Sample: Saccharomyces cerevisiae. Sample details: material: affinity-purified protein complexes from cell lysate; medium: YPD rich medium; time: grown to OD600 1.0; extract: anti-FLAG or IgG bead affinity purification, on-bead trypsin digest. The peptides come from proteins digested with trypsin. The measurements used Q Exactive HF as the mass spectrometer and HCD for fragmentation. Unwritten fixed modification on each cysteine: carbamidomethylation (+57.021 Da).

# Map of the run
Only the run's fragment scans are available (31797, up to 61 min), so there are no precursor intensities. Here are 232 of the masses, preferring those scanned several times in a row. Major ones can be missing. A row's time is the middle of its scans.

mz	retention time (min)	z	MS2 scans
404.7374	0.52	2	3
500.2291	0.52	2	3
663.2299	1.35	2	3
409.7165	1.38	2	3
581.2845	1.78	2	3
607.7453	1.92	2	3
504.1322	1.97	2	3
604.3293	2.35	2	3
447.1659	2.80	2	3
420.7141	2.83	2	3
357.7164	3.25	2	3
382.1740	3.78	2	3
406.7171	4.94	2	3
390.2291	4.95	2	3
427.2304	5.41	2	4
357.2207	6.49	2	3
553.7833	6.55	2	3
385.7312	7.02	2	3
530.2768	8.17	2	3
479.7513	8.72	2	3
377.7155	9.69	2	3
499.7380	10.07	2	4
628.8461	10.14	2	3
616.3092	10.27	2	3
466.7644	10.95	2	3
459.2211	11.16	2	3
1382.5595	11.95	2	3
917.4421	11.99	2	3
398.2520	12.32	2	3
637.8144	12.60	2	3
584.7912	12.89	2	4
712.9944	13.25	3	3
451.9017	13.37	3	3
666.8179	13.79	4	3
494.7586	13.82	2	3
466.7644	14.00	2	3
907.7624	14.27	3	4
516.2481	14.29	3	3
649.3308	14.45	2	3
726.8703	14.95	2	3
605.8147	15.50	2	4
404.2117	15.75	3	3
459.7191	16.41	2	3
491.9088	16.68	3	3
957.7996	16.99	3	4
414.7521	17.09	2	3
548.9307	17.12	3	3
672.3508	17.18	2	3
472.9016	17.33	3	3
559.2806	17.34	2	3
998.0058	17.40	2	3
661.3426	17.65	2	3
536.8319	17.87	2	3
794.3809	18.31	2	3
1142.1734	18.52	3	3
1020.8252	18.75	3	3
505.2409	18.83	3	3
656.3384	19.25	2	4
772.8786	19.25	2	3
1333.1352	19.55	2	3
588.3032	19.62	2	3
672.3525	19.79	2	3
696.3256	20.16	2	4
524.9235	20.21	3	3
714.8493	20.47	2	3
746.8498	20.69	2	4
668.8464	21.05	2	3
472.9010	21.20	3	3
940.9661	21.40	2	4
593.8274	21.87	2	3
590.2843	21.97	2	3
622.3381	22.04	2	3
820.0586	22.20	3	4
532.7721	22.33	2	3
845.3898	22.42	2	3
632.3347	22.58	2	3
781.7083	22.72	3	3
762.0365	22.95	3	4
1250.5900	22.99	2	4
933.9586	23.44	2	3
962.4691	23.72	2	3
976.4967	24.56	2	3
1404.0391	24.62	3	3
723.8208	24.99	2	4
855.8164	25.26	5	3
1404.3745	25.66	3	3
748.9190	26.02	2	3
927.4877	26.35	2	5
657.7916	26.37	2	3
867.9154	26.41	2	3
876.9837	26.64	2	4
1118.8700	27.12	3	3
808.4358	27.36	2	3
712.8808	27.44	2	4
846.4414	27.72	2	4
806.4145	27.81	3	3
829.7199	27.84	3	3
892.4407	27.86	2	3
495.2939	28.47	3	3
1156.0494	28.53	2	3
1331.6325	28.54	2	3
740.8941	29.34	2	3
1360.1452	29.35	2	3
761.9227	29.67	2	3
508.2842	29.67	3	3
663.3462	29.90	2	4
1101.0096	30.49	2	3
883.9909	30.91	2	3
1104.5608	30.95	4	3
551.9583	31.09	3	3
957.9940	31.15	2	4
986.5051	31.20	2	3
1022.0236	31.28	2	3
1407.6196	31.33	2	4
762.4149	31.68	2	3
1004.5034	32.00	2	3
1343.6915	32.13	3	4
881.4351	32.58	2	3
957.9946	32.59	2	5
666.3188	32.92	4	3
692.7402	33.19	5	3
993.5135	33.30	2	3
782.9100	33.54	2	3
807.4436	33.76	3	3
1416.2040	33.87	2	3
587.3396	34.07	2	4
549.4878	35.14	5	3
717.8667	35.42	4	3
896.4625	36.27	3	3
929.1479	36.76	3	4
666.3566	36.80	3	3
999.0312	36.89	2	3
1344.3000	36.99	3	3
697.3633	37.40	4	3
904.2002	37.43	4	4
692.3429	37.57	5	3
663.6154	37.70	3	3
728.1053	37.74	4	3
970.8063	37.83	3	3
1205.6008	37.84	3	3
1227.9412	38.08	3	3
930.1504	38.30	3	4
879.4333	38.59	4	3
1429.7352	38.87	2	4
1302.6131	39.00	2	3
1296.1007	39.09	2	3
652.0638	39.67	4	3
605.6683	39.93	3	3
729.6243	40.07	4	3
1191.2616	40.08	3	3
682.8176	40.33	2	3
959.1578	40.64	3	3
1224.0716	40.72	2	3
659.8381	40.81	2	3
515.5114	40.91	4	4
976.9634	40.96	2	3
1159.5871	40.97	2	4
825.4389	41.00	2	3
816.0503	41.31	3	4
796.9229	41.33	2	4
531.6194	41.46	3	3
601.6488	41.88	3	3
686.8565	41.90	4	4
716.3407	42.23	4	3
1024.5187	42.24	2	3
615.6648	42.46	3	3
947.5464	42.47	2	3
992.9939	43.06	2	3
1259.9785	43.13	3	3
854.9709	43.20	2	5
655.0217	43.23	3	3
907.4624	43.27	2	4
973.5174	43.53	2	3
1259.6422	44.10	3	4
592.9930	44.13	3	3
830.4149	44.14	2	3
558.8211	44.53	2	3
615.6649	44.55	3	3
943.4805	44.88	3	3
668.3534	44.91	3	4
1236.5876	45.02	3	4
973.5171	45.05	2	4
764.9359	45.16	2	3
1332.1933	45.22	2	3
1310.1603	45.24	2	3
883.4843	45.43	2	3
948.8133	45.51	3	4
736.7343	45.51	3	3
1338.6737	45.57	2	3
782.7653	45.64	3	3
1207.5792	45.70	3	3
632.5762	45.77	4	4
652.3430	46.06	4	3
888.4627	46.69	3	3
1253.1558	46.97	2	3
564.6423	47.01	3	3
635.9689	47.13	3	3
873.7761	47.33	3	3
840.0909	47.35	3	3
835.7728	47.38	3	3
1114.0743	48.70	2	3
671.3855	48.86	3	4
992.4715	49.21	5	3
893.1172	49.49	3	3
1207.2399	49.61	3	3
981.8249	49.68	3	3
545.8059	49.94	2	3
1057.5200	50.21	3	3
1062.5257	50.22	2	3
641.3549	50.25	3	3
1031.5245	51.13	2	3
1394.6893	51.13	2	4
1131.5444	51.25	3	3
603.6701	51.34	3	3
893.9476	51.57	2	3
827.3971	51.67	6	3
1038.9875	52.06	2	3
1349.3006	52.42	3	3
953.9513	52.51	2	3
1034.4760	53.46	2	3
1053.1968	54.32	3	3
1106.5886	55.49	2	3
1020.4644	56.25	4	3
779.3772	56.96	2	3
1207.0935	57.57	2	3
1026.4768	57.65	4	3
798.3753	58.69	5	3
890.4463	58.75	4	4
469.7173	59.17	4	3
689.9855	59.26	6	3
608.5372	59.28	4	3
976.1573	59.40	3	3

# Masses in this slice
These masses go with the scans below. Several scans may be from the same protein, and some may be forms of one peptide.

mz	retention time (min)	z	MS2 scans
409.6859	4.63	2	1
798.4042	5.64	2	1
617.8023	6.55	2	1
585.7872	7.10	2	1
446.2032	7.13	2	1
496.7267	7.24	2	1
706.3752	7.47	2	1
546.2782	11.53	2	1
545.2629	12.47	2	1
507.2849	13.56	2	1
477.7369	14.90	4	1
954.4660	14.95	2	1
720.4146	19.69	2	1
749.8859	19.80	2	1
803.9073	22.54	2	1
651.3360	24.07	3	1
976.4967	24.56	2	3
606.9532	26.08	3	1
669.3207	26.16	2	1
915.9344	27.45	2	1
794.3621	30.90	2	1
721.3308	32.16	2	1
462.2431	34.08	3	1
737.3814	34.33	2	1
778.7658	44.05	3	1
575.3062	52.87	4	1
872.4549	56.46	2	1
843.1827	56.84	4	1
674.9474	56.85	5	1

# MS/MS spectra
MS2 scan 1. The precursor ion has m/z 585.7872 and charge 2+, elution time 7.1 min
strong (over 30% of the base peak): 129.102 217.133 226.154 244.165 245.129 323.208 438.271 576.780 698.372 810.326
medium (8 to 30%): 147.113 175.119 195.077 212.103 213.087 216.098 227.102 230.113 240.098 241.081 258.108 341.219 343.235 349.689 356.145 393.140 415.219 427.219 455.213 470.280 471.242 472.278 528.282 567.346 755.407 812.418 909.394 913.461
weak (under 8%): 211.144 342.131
Fragment assignments: 147.11 is y1+; 244.17 is y2+; 343.24 is y3+; 472.28 is y4+; 698.37 is y6+; 349.69 is y6++; 812.42 is y7+; 913.46 is y8+; 258.11 is b2+; 129.10 is y1-H2O+; 226.15 is y2-H2O+; 240.10 is b2-H2O+; 241.08 is b2-NH3+; 342.13 is b3-NH3+; 810.33 is b7-H2O+; 909.39 is b8-H2O+; 230.11 is a2+; 576.78 is parent-H2O++; 212.10 is int NP; 216.10 is int TN; 227.10 is int PE; 356.15 is int PEE; 455.21 is int PEEV
Putative peptide: QETNPEEVPK [99%]

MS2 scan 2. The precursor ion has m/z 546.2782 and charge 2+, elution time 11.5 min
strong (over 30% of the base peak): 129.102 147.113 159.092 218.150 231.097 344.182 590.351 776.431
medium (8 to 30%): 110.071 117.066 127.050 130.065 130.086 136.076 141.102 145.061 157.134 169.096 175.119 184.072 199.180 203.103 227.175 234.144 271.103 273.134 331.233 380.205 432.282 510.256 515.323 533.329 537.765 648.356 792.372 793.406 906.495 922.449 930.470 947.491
Fragment assignments: 147.11 is y1+; 218.15 is y2+; 331.23 is y3+; 432.28 is y4+; 533.33 is y5+; 590.35 is y6+; 776.43 is y7+; 947.49 is y9+; 145.06 is b2+; 129.10 is y1-H2O+; 130.09 is y1-NH3+; 515.32 is y5-H2O+; 380.21 is y7-NH3++; 930.47 is y9-NH3+; 127.05 is b2-H2O+; 184.07 is b3-H2O+; 117.07 is a2+; 537.77 is parent-NH3++; 203.10 is int TT; 159.09 is W immonium
Putative peptide: GSGNWGTTIAK [99%]

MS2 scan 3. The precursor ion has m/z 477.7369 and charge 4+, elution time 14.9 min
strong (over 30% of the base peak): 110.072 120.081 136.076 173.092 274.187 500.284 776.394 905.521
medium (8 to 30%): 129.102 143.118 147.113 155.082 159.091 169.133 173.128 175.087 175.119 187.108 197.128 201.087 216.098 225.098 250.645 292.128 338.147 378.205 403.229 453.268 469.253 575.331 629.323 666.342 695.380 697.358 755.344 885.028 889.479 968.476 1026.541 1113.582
Fragment assignments: 175.12 is y1+; 274.19 is y2+; 403.23 is y3+; 500.28 is y4+; 250.65 is y4++; 629.32 is y5+; 776.39 is y6+; 889.48 is y7+; 1026.54 is y8+; 201.09 is b2+; 173.09 is a2+; 216.10 is int NT; 225.10 is int HS; 110.07 is H immonium; 120.08 is F immonium
Putative peptide: AENTELHSHIFEPEVR [99%]

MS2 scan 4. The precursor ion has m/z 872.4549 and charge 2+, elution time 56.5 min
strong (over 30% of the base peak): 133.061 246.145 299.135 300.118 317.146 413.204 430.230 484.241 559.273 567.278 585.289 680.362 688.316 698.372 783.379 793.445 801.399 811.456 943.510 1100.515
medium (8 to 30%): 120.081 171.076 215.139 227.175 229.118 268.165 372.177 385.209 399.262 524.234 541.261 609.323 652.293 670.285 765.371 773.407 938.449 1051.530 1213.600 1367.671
Fragment assignments: 133.06 is y1+; 246.15 is y2+; 943.51 is y9+; 317.15 is b3+; 430.23 is b4+; 559.27 is b5+; 688.32 is b6+; 801.40 is b7+; 1100.52 is b10+; 1213.60 is b11+; 229.12 is y2-NH3+; 171.08 is b2-H2O+; 299.14 is b3-H2O+; 300.12 is b3-NH3+; 413.20 is b4-NH3+; 541.26 is b5-H2O+; 1367.67 is b13-H2O+; 773.41 is a7+; 215.14 is int TL; 227.18 is int LL; 372.18 is int IEE; 399.26 is int IATL; 484.24 is int PSDIA; 585.29 is int PSDIAT
Putative peptide: STQIEELPSDIATLLN [99%]

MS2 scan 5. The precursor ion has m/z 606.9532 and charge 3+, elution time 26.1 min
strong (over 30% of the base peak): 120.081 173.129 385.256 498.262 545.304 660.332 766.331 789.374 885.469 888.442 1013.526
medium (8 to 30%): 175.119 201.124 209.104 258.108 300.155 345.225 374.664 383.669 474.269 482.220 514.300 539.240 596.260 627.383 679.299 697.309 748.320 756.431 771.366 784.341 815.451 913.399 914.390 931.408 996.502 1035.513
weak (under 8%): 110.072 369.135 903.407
Fragment assignments: 175.12 is y1+; 345.23 is y3+; 474.27 is y4+; 545.30 is y5+; 660.33 is y6+; 789.37 is y7+; 888.44 is y8+; 1035.51 is y9+; 209.10 is b2+; 369.14 is b3+; 482.22 is b4+; 539.24 is b5+; 596.26 is b6+; 697.31 is b7+; 784.34 is b8+; 931.41 is b9+; 766.33 is b15++; 771.37 is y7-H2O+; 679.30 is b7-H2O+; 383.67 is b8-H2O++; 913.40 is b9-H2O+; 258.11 is int AEG; 300.16 is int EGL; 110.07 is H immonium; 120.08 is F immonium
Putative peptide: HACIGGTSFVEDAEGLR [99%]

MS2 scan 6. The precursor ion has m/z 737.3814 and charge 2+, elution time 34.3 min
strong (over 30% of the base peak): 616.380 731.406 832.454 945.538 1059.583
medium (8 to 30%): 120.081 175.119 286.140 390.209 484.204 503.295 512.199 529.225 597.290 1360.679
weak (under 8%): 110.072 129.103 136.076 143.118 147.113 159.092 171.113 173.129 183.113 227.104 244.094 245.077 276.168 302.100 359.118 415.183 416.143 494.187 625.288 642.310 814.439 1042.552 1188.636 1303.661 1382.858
Fragment assignments: 175.12 is y1+; 276.17 is y2+; 390.21 is y3+; 503.30 is y4+; 616.38 is y5+; 731.41 is y6+; 832.45 is y7+; 945.54 is y8+; 1059.58 is y9+; 1303.66 is y11+; 1360.68 is y12+; 171.11 is b2+; 286.14 is b3+; 415.18 is b4+; 529.23 is b5+; 642.31 is b6+; 814.44 is y7-H2O+; 1042.55 is y9-NH3+; 512.20 is b5-NH3+; 625.29 is b6-NH3+; 143.12 is a2+; 244.09 is int EN; 245.08 is int DE; 302.10 is int GDE; 359.12 is int DEN; 416.14 is int GDEN
Putative peptide: IGDENLTDIINTR [99%]

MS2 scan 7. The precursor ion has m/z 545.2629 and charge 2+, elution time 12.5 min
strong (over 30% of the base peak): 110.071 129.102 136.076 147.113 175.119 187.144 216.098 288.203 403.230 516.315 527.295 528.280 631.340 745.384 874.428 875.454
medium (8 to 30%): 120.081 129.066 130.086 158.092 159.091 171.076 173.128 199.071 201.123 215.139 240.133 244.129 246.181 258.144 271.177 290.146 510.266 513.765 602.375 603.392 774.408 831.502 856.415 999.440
Fragment assignments: 175.12 is y1+; 290.15 is y2+; 403.23 is y3+; 516.32 is y4+; 631.34 is y5+; 745.38 is y6+; 874.43 is y7+; 216.10 is b2+; 158.09 is y1-NH3+; 856.42 is y7-H2O+; 199.07 is b2-NH3+
Putative peptide: TNENDILDR [99%]

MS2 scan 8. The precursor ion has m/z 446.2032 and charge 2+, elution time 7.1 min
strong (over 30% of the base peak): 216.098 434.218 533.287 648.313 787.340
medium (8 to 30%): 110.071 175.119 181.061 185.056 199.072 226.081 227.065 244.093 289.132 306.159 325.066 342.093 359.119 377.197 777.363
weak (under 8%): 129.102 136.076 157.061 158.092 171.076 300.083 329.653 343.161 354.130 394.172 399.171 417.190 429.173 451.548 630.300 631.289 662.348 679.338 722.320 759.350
Fragment assignments: 175.12 is y1+; 306.16 is y2+; 377.20 is y3+; 434.22 is y4+; 533.29 is y5+; 648.31 is y6+; 777.36 is y7+; 244.09 is b2+; 359.12 is b3+; 158.09 is y1-NH3+; 289.13 is y2-NH3+; 417.19 is y4-NH3+; 630.30 is y6-H2O+; 631.29 is y6-NH3+; 759.35 is y7-H2O+; 226.08 is b2-H2O+; 227.07 is b2-NH3+; 342.09 is b3-NH3+; 216.10 is a2+; 343.16 is int DVGA
Putative peptide: NEDVGAMR [99%]

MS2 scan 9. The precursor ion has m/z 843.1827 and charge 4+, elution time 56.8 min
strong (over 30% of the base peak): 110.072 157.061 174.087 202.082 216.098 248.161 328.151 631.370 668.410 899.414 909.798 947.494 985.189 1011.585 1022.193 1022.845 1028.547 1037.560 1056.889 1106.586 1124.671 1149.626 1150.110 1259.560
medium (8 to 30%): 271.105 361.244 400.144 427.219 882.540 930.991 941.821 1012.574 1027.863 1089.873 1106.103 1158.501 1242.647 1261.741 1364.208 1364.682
Fragment assignments: 248.16 is y2+; 361.24 is y3+; 668.41 is y6+; 882.54 is y8+; 1011.59 is y9+; 1124.67 is y10+; 1261.74 is y11+; 631.37 is y11++; 1037.56 is y18++; 1106.10 is y19++; 1149.63 is y20++; 1242.65 is y21++; 1364.21 is y23++; 909.80 is y23+++; 947.49 is y24+++; 985.19 is y25+++; 1027.86 is y26+++; 1056.89 is y27+++; 202.08 is b2+; 1028.55 is y18-H2O++; 271.11 is b3-H2O+; 400.14 is b4-NH3+; 174.09 is a2+; 216.10 is int SQ; 110.07 is H immonium
Putative peptide: NSSQLLNEWSHNVDELLEHIETIGHLITK [99%]

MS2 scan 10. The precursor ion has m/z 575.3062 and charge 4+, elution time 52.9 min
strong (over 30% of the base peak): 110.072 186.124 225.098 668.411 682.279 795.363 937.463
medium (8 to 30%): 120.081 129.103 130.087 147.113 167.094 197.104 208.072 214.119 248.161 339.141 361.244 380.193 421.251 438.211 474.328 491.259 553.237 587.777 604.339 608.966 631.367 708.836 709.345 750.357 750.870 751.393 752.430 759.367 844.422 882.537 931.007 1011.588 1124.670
Relative to scan 9, this peptide measures about 1071.51 Da lighter. The peaks in common include that scan's y2+, y3+, y6+, y8+, y9+, y10+ and y11++.
Fragment assignments: 147.11 is y1+; 248.16 is y2+; 361.24 is y3+; 474.33 is y4+; 668.41 is y6+; 882.54 is y8+; 1011.59 is y9+; 1124.67 is y10+; 631.37 is y11++; 421.25 is y11+++; 752.43 is y13++; 931.01 is y16++; 225.10 is b2+; 339.14 is b3+; 438.21 is b4+; 553.24 is b5+; 682.28 is b6+; 795.36 is b7+; 587.78 is b10++; 708.84 is b12++; 759.37 is b13++; 844.42 is b15++; 608.97 is b16+++; 129.10 is y1-H2O+; 130.09 is y1-NH3+; 750.36 is b13-H2O++; 197.10 is a2+; 186.12 is int NV-CO; 214.12 is int NV; 380.19 is int LEH; 110.07 is H immonium
Putative peptide: SHNVDELLEHIETIGHLITK [99%]

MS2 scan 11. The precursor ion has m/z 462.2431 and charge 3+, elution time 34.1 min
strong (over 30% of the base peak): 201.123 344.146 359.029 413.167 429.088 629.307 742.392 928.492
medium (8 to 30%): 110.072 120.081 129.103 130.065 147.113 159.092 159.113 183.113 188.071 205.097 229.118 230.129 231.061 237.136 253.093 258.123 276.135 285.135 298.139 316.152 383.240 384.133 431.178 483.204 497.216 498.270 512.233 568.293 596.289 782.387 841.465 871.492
Fragment assignments: 147.11 is y1+; 383.24 is y3+; 498.27 is y4+; 629.31 is y5+; 742.39 is y6+; 841.47 is y7+; 928.49 is y8+; 229.12 is b2+; 344.15 is b3+; 129.10 is y1-H2O+; 201.12 is a2+; 316.15 is a3+; 231.06 is int DD; 237.14 is int HV; 253.09 is int DH; 384.13 is int MDH; 431.18 is int DDLS; 483.20 is int MDHV; 497.22 is int LMDH; 110.07 is H immonium
Putative peptide: IDDLSVLMDHVK [99%]

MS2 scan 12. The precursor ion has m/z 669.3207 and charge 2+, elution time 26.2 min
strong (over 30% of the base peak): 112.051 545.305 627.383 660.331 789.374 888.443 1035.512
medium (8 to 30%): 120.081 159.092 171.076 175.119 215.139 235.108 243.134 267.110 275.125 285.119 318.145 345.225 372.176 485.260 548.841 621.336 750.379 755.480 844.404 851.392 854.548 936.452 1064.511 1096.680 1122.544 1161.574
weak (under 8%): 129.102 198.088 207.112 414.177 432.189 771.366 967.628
Relative to scan 5, this peptide measures about 481.21 Da lighter. The peaks in common include that scan's y1+, y3+, y5+, y6+, y7+, y8+ and y9+.
Fragment assignments: 175.12 is y1+; 345.23 is y3+; 545.31 is y5+; 660.33 is y6+; 789.37 is y7+; 888.44 is y8+; 1035.51 is y9+; 1122.54 is y10+; 771.37 is y7-H2O+; 198.09 is b3-H2O+; 285.12 is b4-H2O+; 432.19 is b5-H2O+; 207.11 is int SF-CO; 235.11 is int SF; 120.08 is F immonium
Putative peptide: GGTSFVEDAEGLR [99%]

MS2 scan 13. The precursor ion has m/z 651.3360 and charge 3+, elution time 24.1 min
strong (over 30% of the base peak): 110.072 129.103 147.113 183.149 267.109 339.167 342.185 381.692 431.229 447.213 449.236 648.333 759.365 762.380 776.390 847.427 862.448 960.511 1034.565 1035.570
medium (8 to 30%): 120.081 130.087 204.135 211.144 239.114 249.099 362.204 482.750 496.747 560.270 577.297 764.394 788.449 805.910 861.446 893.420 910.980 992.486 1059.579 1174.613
Fragment assignments: 147.11 is y1+; 204.14 is y2+; 362.20 is y4+; 449.24 is y5+; 577.30 is y6+; 648.33 is y7+; 776.39 is y8+; 847.43 is y9+; 960.51 is y10+; 1059.58 is y11+; 1174.61 is y12+; 805.91 is y16++; 862.45 is y17++; 910.98 is y18++; 342.19 is b3+; 893.42 is b8+; 447.21 is b8++; 992.49 is b9+; 496.75 is b9++; 129.10 is y1-H2O+; 130.09 is y1-NH3+; 431.23 is y5-H2O+; 560.27 is y6-NH3+; 759.37 is y8-NH3+; 183.15 is int PI-CO; 211.14 is int PI; 110.07 is H immonium
Putative peptide: MPIIEGHDVLAQAQSGTGK [99%]

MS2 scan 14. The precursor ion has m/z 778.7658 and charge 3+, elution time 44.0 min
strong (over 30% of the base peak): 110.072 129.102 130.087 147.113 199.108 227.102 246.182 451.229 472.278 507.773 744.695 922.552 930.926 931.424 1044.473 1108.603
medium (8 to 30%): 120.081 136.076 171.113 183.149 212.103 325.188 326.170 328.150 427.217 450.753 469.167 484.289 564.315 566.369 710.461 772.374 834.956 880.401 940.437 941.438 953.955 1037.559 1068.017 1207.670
Fragment assignments: 147.11 is y1+; 484.29 is y4+; 710.46 is y6+; 1037.56 is y9+; 1108.60 is y10+; 1207.67 is y11+; 834.96 is y15++; 325.19 is b3+; 450.75 is b8++; 507.77 is b9++; 564.32 is b10++; 129.10 is y1-H2O+; 130.09 is y1-NH3+; 183.15 is a2+; 326.17 is int DLP; 110.07 is H immonium
Putative peptide: LPNIDLPHNLVADPDLLHSIK [99%]

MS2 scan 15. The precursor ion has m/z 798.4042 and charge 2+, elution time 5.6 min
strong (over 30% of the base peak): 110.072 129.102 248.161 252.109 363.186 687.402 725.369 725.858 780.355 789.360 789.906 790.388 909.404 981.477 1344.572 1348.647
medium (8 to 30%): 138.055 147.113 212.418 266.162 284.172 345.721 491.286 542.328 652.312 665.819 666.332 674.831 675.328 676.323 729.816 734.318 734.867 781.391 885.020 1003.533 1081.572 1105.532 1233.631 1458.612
Fragment assignments: 147.11 is y1+; 248.16 is y2+; 363.19 is y3+; 491.29 is y4+; 687.40 is y6+; 1081.57 is y9+; 652.31 is b5+; 780.36 is b6+; 909.40 is b7+; 1105.53 is b9+; 1233.63 is b10+; 1348.65 is b11+; 674.83 is b11++; 129.10 is y1-H2O+; 725.86 is y12-NH3++; 665.82 is b11-H2O++; 789.91 is parent-NH3++; 110.07 is H immonium; 675.33 is b11++ 13C
Putative peptide: KQEEHQEPVKDTK [99%]

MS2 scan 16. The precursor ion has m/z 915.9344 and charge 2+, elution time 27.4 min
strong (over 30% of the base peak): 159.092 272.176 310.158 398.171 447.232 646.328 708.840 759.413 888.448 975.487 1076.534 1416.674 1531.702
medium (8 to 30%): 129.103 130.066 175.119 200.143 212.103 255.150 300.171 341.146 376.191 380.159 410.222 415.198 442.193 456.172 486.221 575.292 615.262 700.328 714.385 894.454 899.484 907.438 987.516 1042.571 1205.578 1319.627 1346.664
Fragment assignments: 175.12 is y1+; 376.19 is y3+; 447.23 is y4+; 575.29 is y5+; 646.33 is y6+; 759.41 is y7+; 888.45 is y8+; 975.49 is y9+; 1076.53 is y10+; 1205.58 is y11+; 1319.63 is y12+; 1416.67 is y13+; 708.84 is y13++; 1531.70 is y14+; 300.17 is b2+; 415.20 is b3+; 700.33 is y13-NH3++; 272.18 is a2+; 212.10 is int PN; 341.15 is int PNE; 442.19 is int PNET; 456.17 is int DPNE; 159.09 is W immonium
Putative peptide: WLDPNETSEIAQANSR [99%]

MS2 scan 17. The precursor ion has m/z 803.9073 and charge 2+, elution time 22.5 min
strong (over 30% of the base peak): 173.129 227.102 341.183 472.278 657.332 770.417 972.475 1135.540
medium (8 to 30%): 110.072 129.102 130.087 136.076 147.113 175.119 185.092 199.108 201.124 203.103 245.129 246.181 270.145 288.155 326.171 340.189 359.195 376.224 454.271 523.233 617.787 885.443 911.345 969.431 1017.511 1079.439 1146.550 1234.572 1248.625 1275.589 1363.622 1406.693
Fragment assignments: 175.12 is y1+; 657.33 is y5+; 770.42 is y6+; 885.44 is y7+; 972.48 is y8+; 1135.54 is y9+; 1248.63 is y10+; 1406.69 is y12+; 201.12 is b2+; 288.16 is b3+; 359.20 is b4+; 472.28 is b5+; 270.15 is b3-H2O+; 341.18 is b4-H2O+; 454.27 is b5-H2O+; 173.13 is a2+; 326.17 is int DLP; 136.08 is Y immonium
Putative peptide: TVSAIYSDLPQQER [99%]

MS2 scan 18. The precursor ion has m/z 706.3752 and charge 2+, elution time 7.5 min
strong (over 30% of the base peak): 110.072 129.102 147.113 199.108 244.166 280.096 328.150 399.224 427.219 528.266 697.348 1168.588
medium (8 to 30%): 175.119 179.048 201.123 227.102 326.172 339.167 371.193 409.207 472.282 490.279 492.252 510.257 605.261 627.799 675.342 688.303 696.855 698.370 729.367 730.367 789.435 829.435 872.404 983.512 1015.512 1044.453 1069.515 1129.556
Compared with scan 1, this peptide measures about 241.18 Da heavier. Shared peaks include that scan's y1+, y2+, y4+ and y6+.
Fragment assignments: 147.11 is y1+; 244.17 is y2+; 472.28 is y4+; 698.37 is y6+; 1069.52 is b9+; 1168.59 is b10+; 129.10 is y1-H2O+; 697.35 is b6-NH3+
Putative peptide: KLQETNPEEVPK [90%]

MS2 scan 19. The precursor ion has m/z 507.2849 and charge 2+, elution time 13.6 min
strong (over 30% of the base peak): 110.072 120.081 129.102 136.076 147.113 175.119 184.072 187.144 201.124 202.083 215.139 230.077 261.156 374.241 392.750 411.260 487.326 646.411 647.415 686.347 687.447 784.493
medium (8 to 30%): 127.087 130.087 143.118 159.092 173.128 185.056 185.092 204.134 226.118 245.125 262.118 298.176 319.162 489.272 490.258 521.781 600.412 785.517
Fragment assignments: 147.11 is y1+; 261.16 is y2+; 374.24 is y3+; 487.33 is y4+; 600.41 is y5+; 687.45 is y6+; 784.49 is y7+; 392.75 is y7++; 230.08 is b2+; 129.10 is y1-H2O+; 130.09 is y1-NH3+; 202.08 is a2+; 298.18 is int PSI; 411.26 is int PSII
Putative peptide: NDPSIILNK [99%]

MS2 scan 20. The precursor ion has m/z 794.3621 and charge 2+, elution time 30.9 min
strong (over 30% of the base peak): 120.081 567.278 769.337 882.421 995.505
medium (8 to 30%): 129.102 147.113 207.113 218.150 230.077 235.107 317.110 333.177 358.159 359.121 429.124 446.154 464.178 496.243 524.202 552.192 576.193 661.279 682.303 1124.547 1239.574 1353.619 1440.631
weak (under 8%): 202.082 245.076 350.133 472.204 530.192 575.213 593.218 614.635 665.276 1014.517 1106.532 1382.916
Fragment assignments: 147.11 is y1+; 218.15 is y2+; 333.18 is y3+; 496.24 is y4+; 567.28 is y5+; 682.30 is y6+; 769.34 is y7+; 882.42 is y8+; 995.51 is y9+; 1124.55 is y10+; 1239.57 is y11+; 1353.62 is y12+; 235.11 is b2+; 464.18 is b4+; 593.22 is b5+; 129.10 is y1-H2O+; 665.28 is y6-NH3+; 1106.53 is y10-H2O+; 575.21 is b5-H2O+; 576.19 is b5-NH3+; 207.11 is a2+; 202.08 is int SN; 230.08 is int ND; 245.08 is int DE; 317.11 is int SND; 350.13 is int DAY; 358.16 is int DEL; 359.12 is int NDE; 446.15 is int SNDE; 472.20 is int NDEL; 120.08 is F immonium
Putative peptide: FSNDELLSDAYDAK [99%]

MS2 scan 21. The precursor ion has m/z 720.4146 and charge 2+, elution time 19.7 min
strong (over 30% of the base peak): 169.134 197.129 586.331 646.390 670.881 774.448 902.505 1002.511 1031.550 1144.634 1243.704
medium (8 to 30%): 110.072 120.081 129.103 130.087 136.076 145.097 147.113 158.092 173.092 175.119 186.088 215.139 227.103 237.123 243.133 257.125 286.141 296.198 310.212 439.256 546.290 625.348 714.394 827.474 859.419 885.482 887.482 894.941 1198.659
Fragment assignments: 175.12 is y1+; 646.39 is y6+; 774.45 is y7+; 902.51 is y8+; 1031.55 is y9+; 1144.63 is y10+; 1243.70 is y11+; 670.88 is y12++; 197.13 is b2+; 296.20 is b3+; 158.09 is y1-NH3+; 885.48 is y8-NH3+; 169.13 is a2+; 186.09 is int QG; 215.14 is int IT; 243.13 is int LE; 257.13 is int QQ; 310.21 is int PVL; 439.26 is int PVLE
Putative peptide: VPVLEQQGTVITR [99%]

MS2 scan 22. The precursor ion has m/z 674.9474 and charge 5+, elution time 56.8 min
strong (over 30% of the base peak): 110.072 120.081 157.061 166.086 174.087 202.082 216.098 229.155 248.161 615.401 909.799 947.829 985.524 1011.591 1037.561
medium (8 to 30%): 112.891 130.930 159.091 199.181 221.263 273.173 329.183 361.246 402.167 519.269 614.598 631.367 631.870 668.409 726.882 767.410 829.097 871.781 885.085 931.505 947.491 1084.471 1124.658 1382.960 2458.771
Fragment assignments: 248.16 is y2+; 361.25 is y3+; 668.41 is y6+; 1011.59 is y9+; 1124.66 is y10+; 631.37 is y11++; 1037.56 is y18++; 871.78 is y22+++; 909.80 is y23+++; 947.49 is y24+++; 202.08 is b2+; 229.16 is y4-NH3++; 174.09 is a2+; 216.10 is int SQ; 329.18 is int SQL; 110.07 is H immonium; 159.09 is W immonium; 631.87 is y11++ 13C; 947.83 is y24+++ 13C
Putative peptide: NSSQLLNEWSHNVDELLEHIETIGHLITK selected as M+1 [85%]

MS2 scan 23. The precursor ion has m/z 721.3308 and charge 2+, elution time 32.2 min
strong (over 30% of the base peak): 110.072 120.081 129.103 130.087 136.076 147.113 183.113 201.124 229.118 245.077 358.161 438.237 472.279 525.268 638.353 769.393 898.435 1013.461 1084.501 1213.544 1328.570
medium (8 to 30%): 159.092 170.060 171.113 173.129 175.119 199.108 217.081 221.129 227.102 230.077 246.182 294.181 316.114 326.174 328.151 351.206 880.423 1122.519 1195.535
Fragment assignments: 147.11 is y1+; 294.18 is y2+; 351.21 is y3+; 438.24 is y4+; 525.27 is y5+; 638.35 is y6+; 769.39 is y7+; 898.44 is y8+; 1013.46 is y9+; 1084.50 is y10+; 1213.54 is y11+; 1328.57 is y12+; 229.12 is b2+; 358.16 is b3+; 129.10 is y1-H2O+; 130.09 is y1-NH3+; 880.42 is y8-H2O+; 1195.54 is y11-H2O+; 201.12 is a2+; 217.08 is int DE-CO; 245.08 is int DE; 316.11 is int DEA; 120.08 is F immonium
Putative peptide: LDEADEMLSSGFK [99%]

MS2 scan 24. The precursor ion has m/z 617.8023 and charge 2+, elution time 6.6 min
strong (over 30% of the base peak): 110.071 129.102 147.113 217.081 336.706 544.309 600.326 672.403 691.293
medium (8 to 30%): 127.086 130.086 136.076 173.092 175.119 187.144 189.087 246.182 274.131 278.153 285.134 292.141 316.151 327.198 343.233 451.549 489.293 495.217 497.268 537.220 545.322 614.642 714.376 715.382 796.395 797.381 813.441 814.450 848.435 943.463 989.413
Fragment assignments: 147.11 is y1+; 246.18 is y2+; 544.31 is y5+; 796.40 is y7+; 943.46 is y8+; 292.14 is b3+; 691.29 is b6+; 989.41 is b9+; 495.22 is b9++; 129.10 is y1-H2O+; 130.09 is y1-NH3+; 274.13 is b3-H2O+; 127.09 is a2+; 537.22 is int HFHD; 110.07 is H immonium
Putative peptide: GPHFHDPSNVK [99%]

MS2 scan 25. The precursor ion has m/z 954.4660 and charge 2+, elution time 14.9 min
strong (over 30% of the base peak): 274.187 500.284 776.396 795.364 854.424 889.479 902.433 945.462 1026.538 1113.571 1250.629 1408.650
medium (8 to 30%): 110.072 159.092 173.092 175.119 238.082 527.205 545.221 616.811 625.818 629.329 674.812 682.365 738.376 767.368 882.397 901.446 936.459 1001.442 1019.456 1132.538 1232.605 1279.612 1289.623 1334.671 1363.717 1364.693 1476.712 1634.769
Same neutral mass as scan 3, in a different charge state and at about the same time. The peaks in common include scan 3's y1+, y2+, y4+, y5+, y6+, y7+ and y8+.
Fragment assignments: 175.12 is y1+; 274.19 is y2+; 500.28 is y4+; 629.33 is y5+; 776.40 is y6+; 889.48 is y7+; 1026.54 is y8+; 1113.57 is y9+; 1250.63 is y10+; 625.82 is y10++; 1363.72 is y11+; 682.37 is y11++; 854.42 is y14++; 545.22 is b5+; 795.36 is b7+; 882.40 is b8+; 1019.46 is b9+; 1132.54 is b10+; 1279.61 is b11+; 1408.65 is b12+; 616.81 is y10-H2O++; 738.38 is y12-NH3++; 527.21 is b5-H2O+; 1001.44 is b9-H2O+; 173.09 is a2+; 767.37 is a7+; 945.46 is parent-H2O++; 110.07 is H immonium
Putative peptide: AENTELHSHIFEPEVR [99%]

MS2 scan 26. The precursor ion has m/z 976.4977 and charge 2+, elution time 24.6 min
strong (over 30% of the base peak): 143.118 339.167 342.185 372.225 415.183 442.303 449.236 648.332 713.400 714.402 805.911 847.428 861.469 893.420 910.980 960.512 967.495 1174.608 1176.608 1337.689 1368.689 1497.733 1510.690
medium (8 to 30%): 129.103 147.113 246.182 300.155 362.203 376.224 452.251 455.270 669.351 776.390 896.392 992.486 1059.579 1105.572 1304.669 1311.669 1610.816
Same neutral mass as scan 13, in a different charge state and at about the same time. Recurring here: scan 13's y7+, y8+, y9+, y10+, y11+, y12+, y16++ and y18++.
Fragment assignments: 147.11 is y1+; 362.20 is y4+; 449.24 is y5+; 648.33 is y7+; 776.39 is y8+; 847.43 is y9+; 960.51 is y10+; 1059.58 is y11+; 1174.61 is y12+; 1311.67 is y13+; 1368.69 is y14+; 1497.73 is y15+; 1610.82 is y16+; 805.91 is y16++; 910.98 is y18++; 342.19 is b3+; 455.27 is b4+; 893.42 is b8+; 992.49 is b9+; 1105.57 is b10+; 1176.61 is b11+; 1304.67 is b12+; 129.10 is y1-H2O+; 967.50 is parent-H2O++; 300.16 is int IEG
Putative peptide: MPIIEGHDVLAQAQSGTGK [99%]

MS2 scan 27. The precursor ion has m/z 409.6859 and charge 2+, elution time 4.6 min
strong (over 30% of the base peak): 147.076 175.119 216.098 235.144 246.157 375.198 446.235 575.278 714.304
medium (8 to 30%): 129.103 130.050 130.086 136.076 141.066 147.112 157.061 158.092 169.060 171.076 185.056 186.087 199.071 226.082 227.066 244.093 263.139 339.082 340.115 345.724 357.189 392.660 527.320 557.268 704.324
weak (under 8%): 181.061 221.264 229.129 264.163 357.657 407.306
Fragment assignments: 175.12 is y1+; 246.16 is y2+; 375.20 is y3+; 446.24 is y4+; 575.28 is y5+; 704.32 is y6+; 244.09 is b2+; 158.09 is y1-NH3+; 229.13 is y2-NH3+; 357.19 is y3-H2O+; 557.27 is y5-H2O+; 226.08 is b2-H2O+; 227.07 is b2-NH3+; 216.10 is a2+
Putative peptide: NEEAEAR [99%]

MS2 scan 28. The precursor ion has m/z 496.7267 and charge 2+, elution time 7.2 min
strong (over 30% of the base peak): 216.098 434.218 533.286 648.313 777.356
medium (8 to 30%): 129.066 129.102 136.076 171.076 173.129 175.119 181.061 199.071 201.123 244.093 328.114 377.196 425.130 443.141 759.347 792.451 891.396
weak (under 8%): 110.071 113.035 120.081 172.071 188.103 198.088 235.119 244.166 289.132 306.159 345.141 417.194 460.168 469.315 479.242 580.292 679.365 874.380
Against scan 8, this peptide measures about 101.05 Da heavier. The peaks in common include scan 8's y1+, y2+, y3+, y4+, y5+, y6+ and y7+. Moved by the same mass: that scan's b2+ to 345.14 (b3+ here), b3+ to 460.17 (b4+ here).
Fragment assignments: 175.12 is y1+; 306.16 is y2+; 377.20 is y3+; 434.22 is y4+; 533.29 is y5+; 648.31 is y6+; 777.36 is y7+; 891.40 is y8+; 216.10 is b2+; 345.14 is b3+; 460.17 is b4+; 289.13 is y2-NH3+; 417.19 is y4-NH3+; 759.35 is y7-H2O+; 874.38 is y8-NH3+; 198.09 is b2-H2O+; 199.07 is b2-NH3+; 328.11 is b3-NH3+; 443.14 is b4-NH3+; 188.10 is a2+; 129.07 is int GA; 244.09 is int NE
Putative peptide: TNEDVGAMR [99%]

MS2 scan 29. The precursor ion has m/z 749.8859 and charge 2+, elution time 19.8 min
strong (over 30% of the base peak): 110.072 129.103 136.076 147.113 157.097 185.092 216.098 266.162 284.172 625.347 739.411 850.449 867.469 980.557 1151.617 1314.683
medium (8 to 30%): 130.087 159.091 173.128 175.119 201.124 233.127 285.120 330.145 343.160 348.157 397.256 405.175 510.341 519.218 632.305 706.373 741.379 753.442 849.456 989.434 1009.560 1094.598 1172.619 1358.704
Fragment assignments: 147.11 is y1+; 284.17 is y2+; 397.26 is y3+; 510.34 is y4+; 739.41 is y6+; 867.47 is y7+; 980.56 is y8+; 1094.60 is y9+; 1151.62 is y10+; 1314.68 is y11+; 706.37 is y12++; 185.09 is b2+; 348.16 is b3+; 405.18 is b4+; 519.22 is b5+; 632.31 is b6+; 989.43 is b9+; 129.10 is y1-H2O+; 130.09 is y1-NH3+; 266.16 is y2-H2O+; 849.46 is y7-H2O+; 850.45 is y7-NH3+; 330.15 is b3-H2O+; 157.10 is a2+; 741.38 is parent-NH3++; 343.16 is int NDL; 110.07 is H immonium; 136.08 is Y immonium
Putative peptide: SPYGNLQNDLIHK [99%]

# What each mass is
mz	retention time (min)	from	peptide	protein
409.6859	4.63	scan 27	NEEAEAR	RPL19A
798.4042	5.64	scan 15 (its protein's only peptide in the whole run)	KQEEHQEPVKDTK	MRPL13 (rests on one peptide)
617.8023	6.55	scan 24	GPHFHDPSNVK	TAN1
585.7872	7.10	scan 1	QETNPEEVPK	TMA19
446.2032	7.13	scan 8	NEDVGAMR	TIF1
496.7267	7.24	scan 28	TNEDVGAMR	TIF1
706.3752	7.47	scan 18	KLQETNPEEVPK	TMA19
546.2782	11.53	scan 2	GSGNWGTTIAK	GPD2 (or a close relative)
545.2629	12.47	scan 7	TNENDILDR	THR4
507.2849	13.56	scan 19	NDPSIILNK	TPD3
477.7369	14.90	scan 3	AENTELHSHIFEPEVR	GPD2
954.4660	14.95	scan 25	AENTELHSHIFEPEVR	GPD2
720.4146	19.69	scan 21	VPVLEQQGTVITR	YHB1
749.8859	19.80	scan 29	SPYGNLQNDLIHK	RPN5
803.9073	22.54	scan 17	TVSAIYSDLPQQER	TIF1
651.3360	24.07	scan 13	MPIIEGHDVLAQAQSGTGK	TIF1
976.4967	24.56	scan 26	MPIIEGHDVLAQAQSGTGK	TIF1
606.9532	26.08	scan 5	HACIGGTSFVEDAEGLR	TIF1
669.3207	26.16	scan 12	GGTSFVEDAEGLR	TIF1
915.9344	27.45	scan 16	WLDPNETSEIAQANSR	RPL19A
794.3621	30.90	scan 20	FSNDELLSDAYDAK	TMA19
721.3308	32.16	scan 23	LDEADEMLSSGFK	TIF1
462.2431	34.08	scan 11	IDDLSVLMDHVK	YHB1
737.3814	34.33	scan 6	IGDENLTDIINTR	GPD2
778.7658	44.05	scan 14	LPNIDLPHNLVADPDLLHSIK	GPD2
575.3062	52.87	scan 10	SHNVDELLEHIETIGHLITK	RPN5
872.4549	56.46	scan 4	STQIEELPSDIATLLN	TIF1
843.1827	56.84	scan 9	NSSQLLNEWSHNVDELLEHIETIGHLITK	RPN5
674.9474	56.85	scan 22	NSSQLLNEWSHNVDELLEHIETIGHLITK selected as M+1	RPN5

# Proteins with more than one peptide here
- Scans 1, 18 and 20: 3 peptides of Translationally-controlled tumor protein homolog (TMA19, P35691). These scans cover residues 8-21 and 97-108 of its 167 residues.
- Scans 2, 3, 6, 14 and 25: 4 peptides of Glycerol-3-phosphate dehydrogenase [NAD(+)] 2, mitochondrial (GPD2, P41911). These scans cover residues 90-100, 103-118, 126-138 and 145-165 of its 440 residues. 1 of the peptides could also come from a close relative.
- Scans 4, 5, 8, 12, 13, 17, 23, 26 and 28: 8 peptides of ATP-dependent RNA helicase eIF4A (TIF1, P10081). These scans cover residues 54-72, 122-138, 169-181, 286-299, 365-373 and 380-395 of its 395 residues.
- Scans 9, 10, 22 and 29: 3 peptides of 26S proteasome regulatory subunit RPN5 (RPN5, Q12250). These scans cover residues 271-283 and 407-435 of its 445 residues.
- Scans 11 and 21: 2 peptides of Flavohemoprotein (YHB1, P39676). These scans cover residues 14-26 and 68-79 of its 399 residues.
- Scans 16 and 27: 2 peptides of Large ribosomal subunit protein eL19A (RPL19A, P0CX82). These scans cover residues 23-38 and 156-162 of its 189 residues.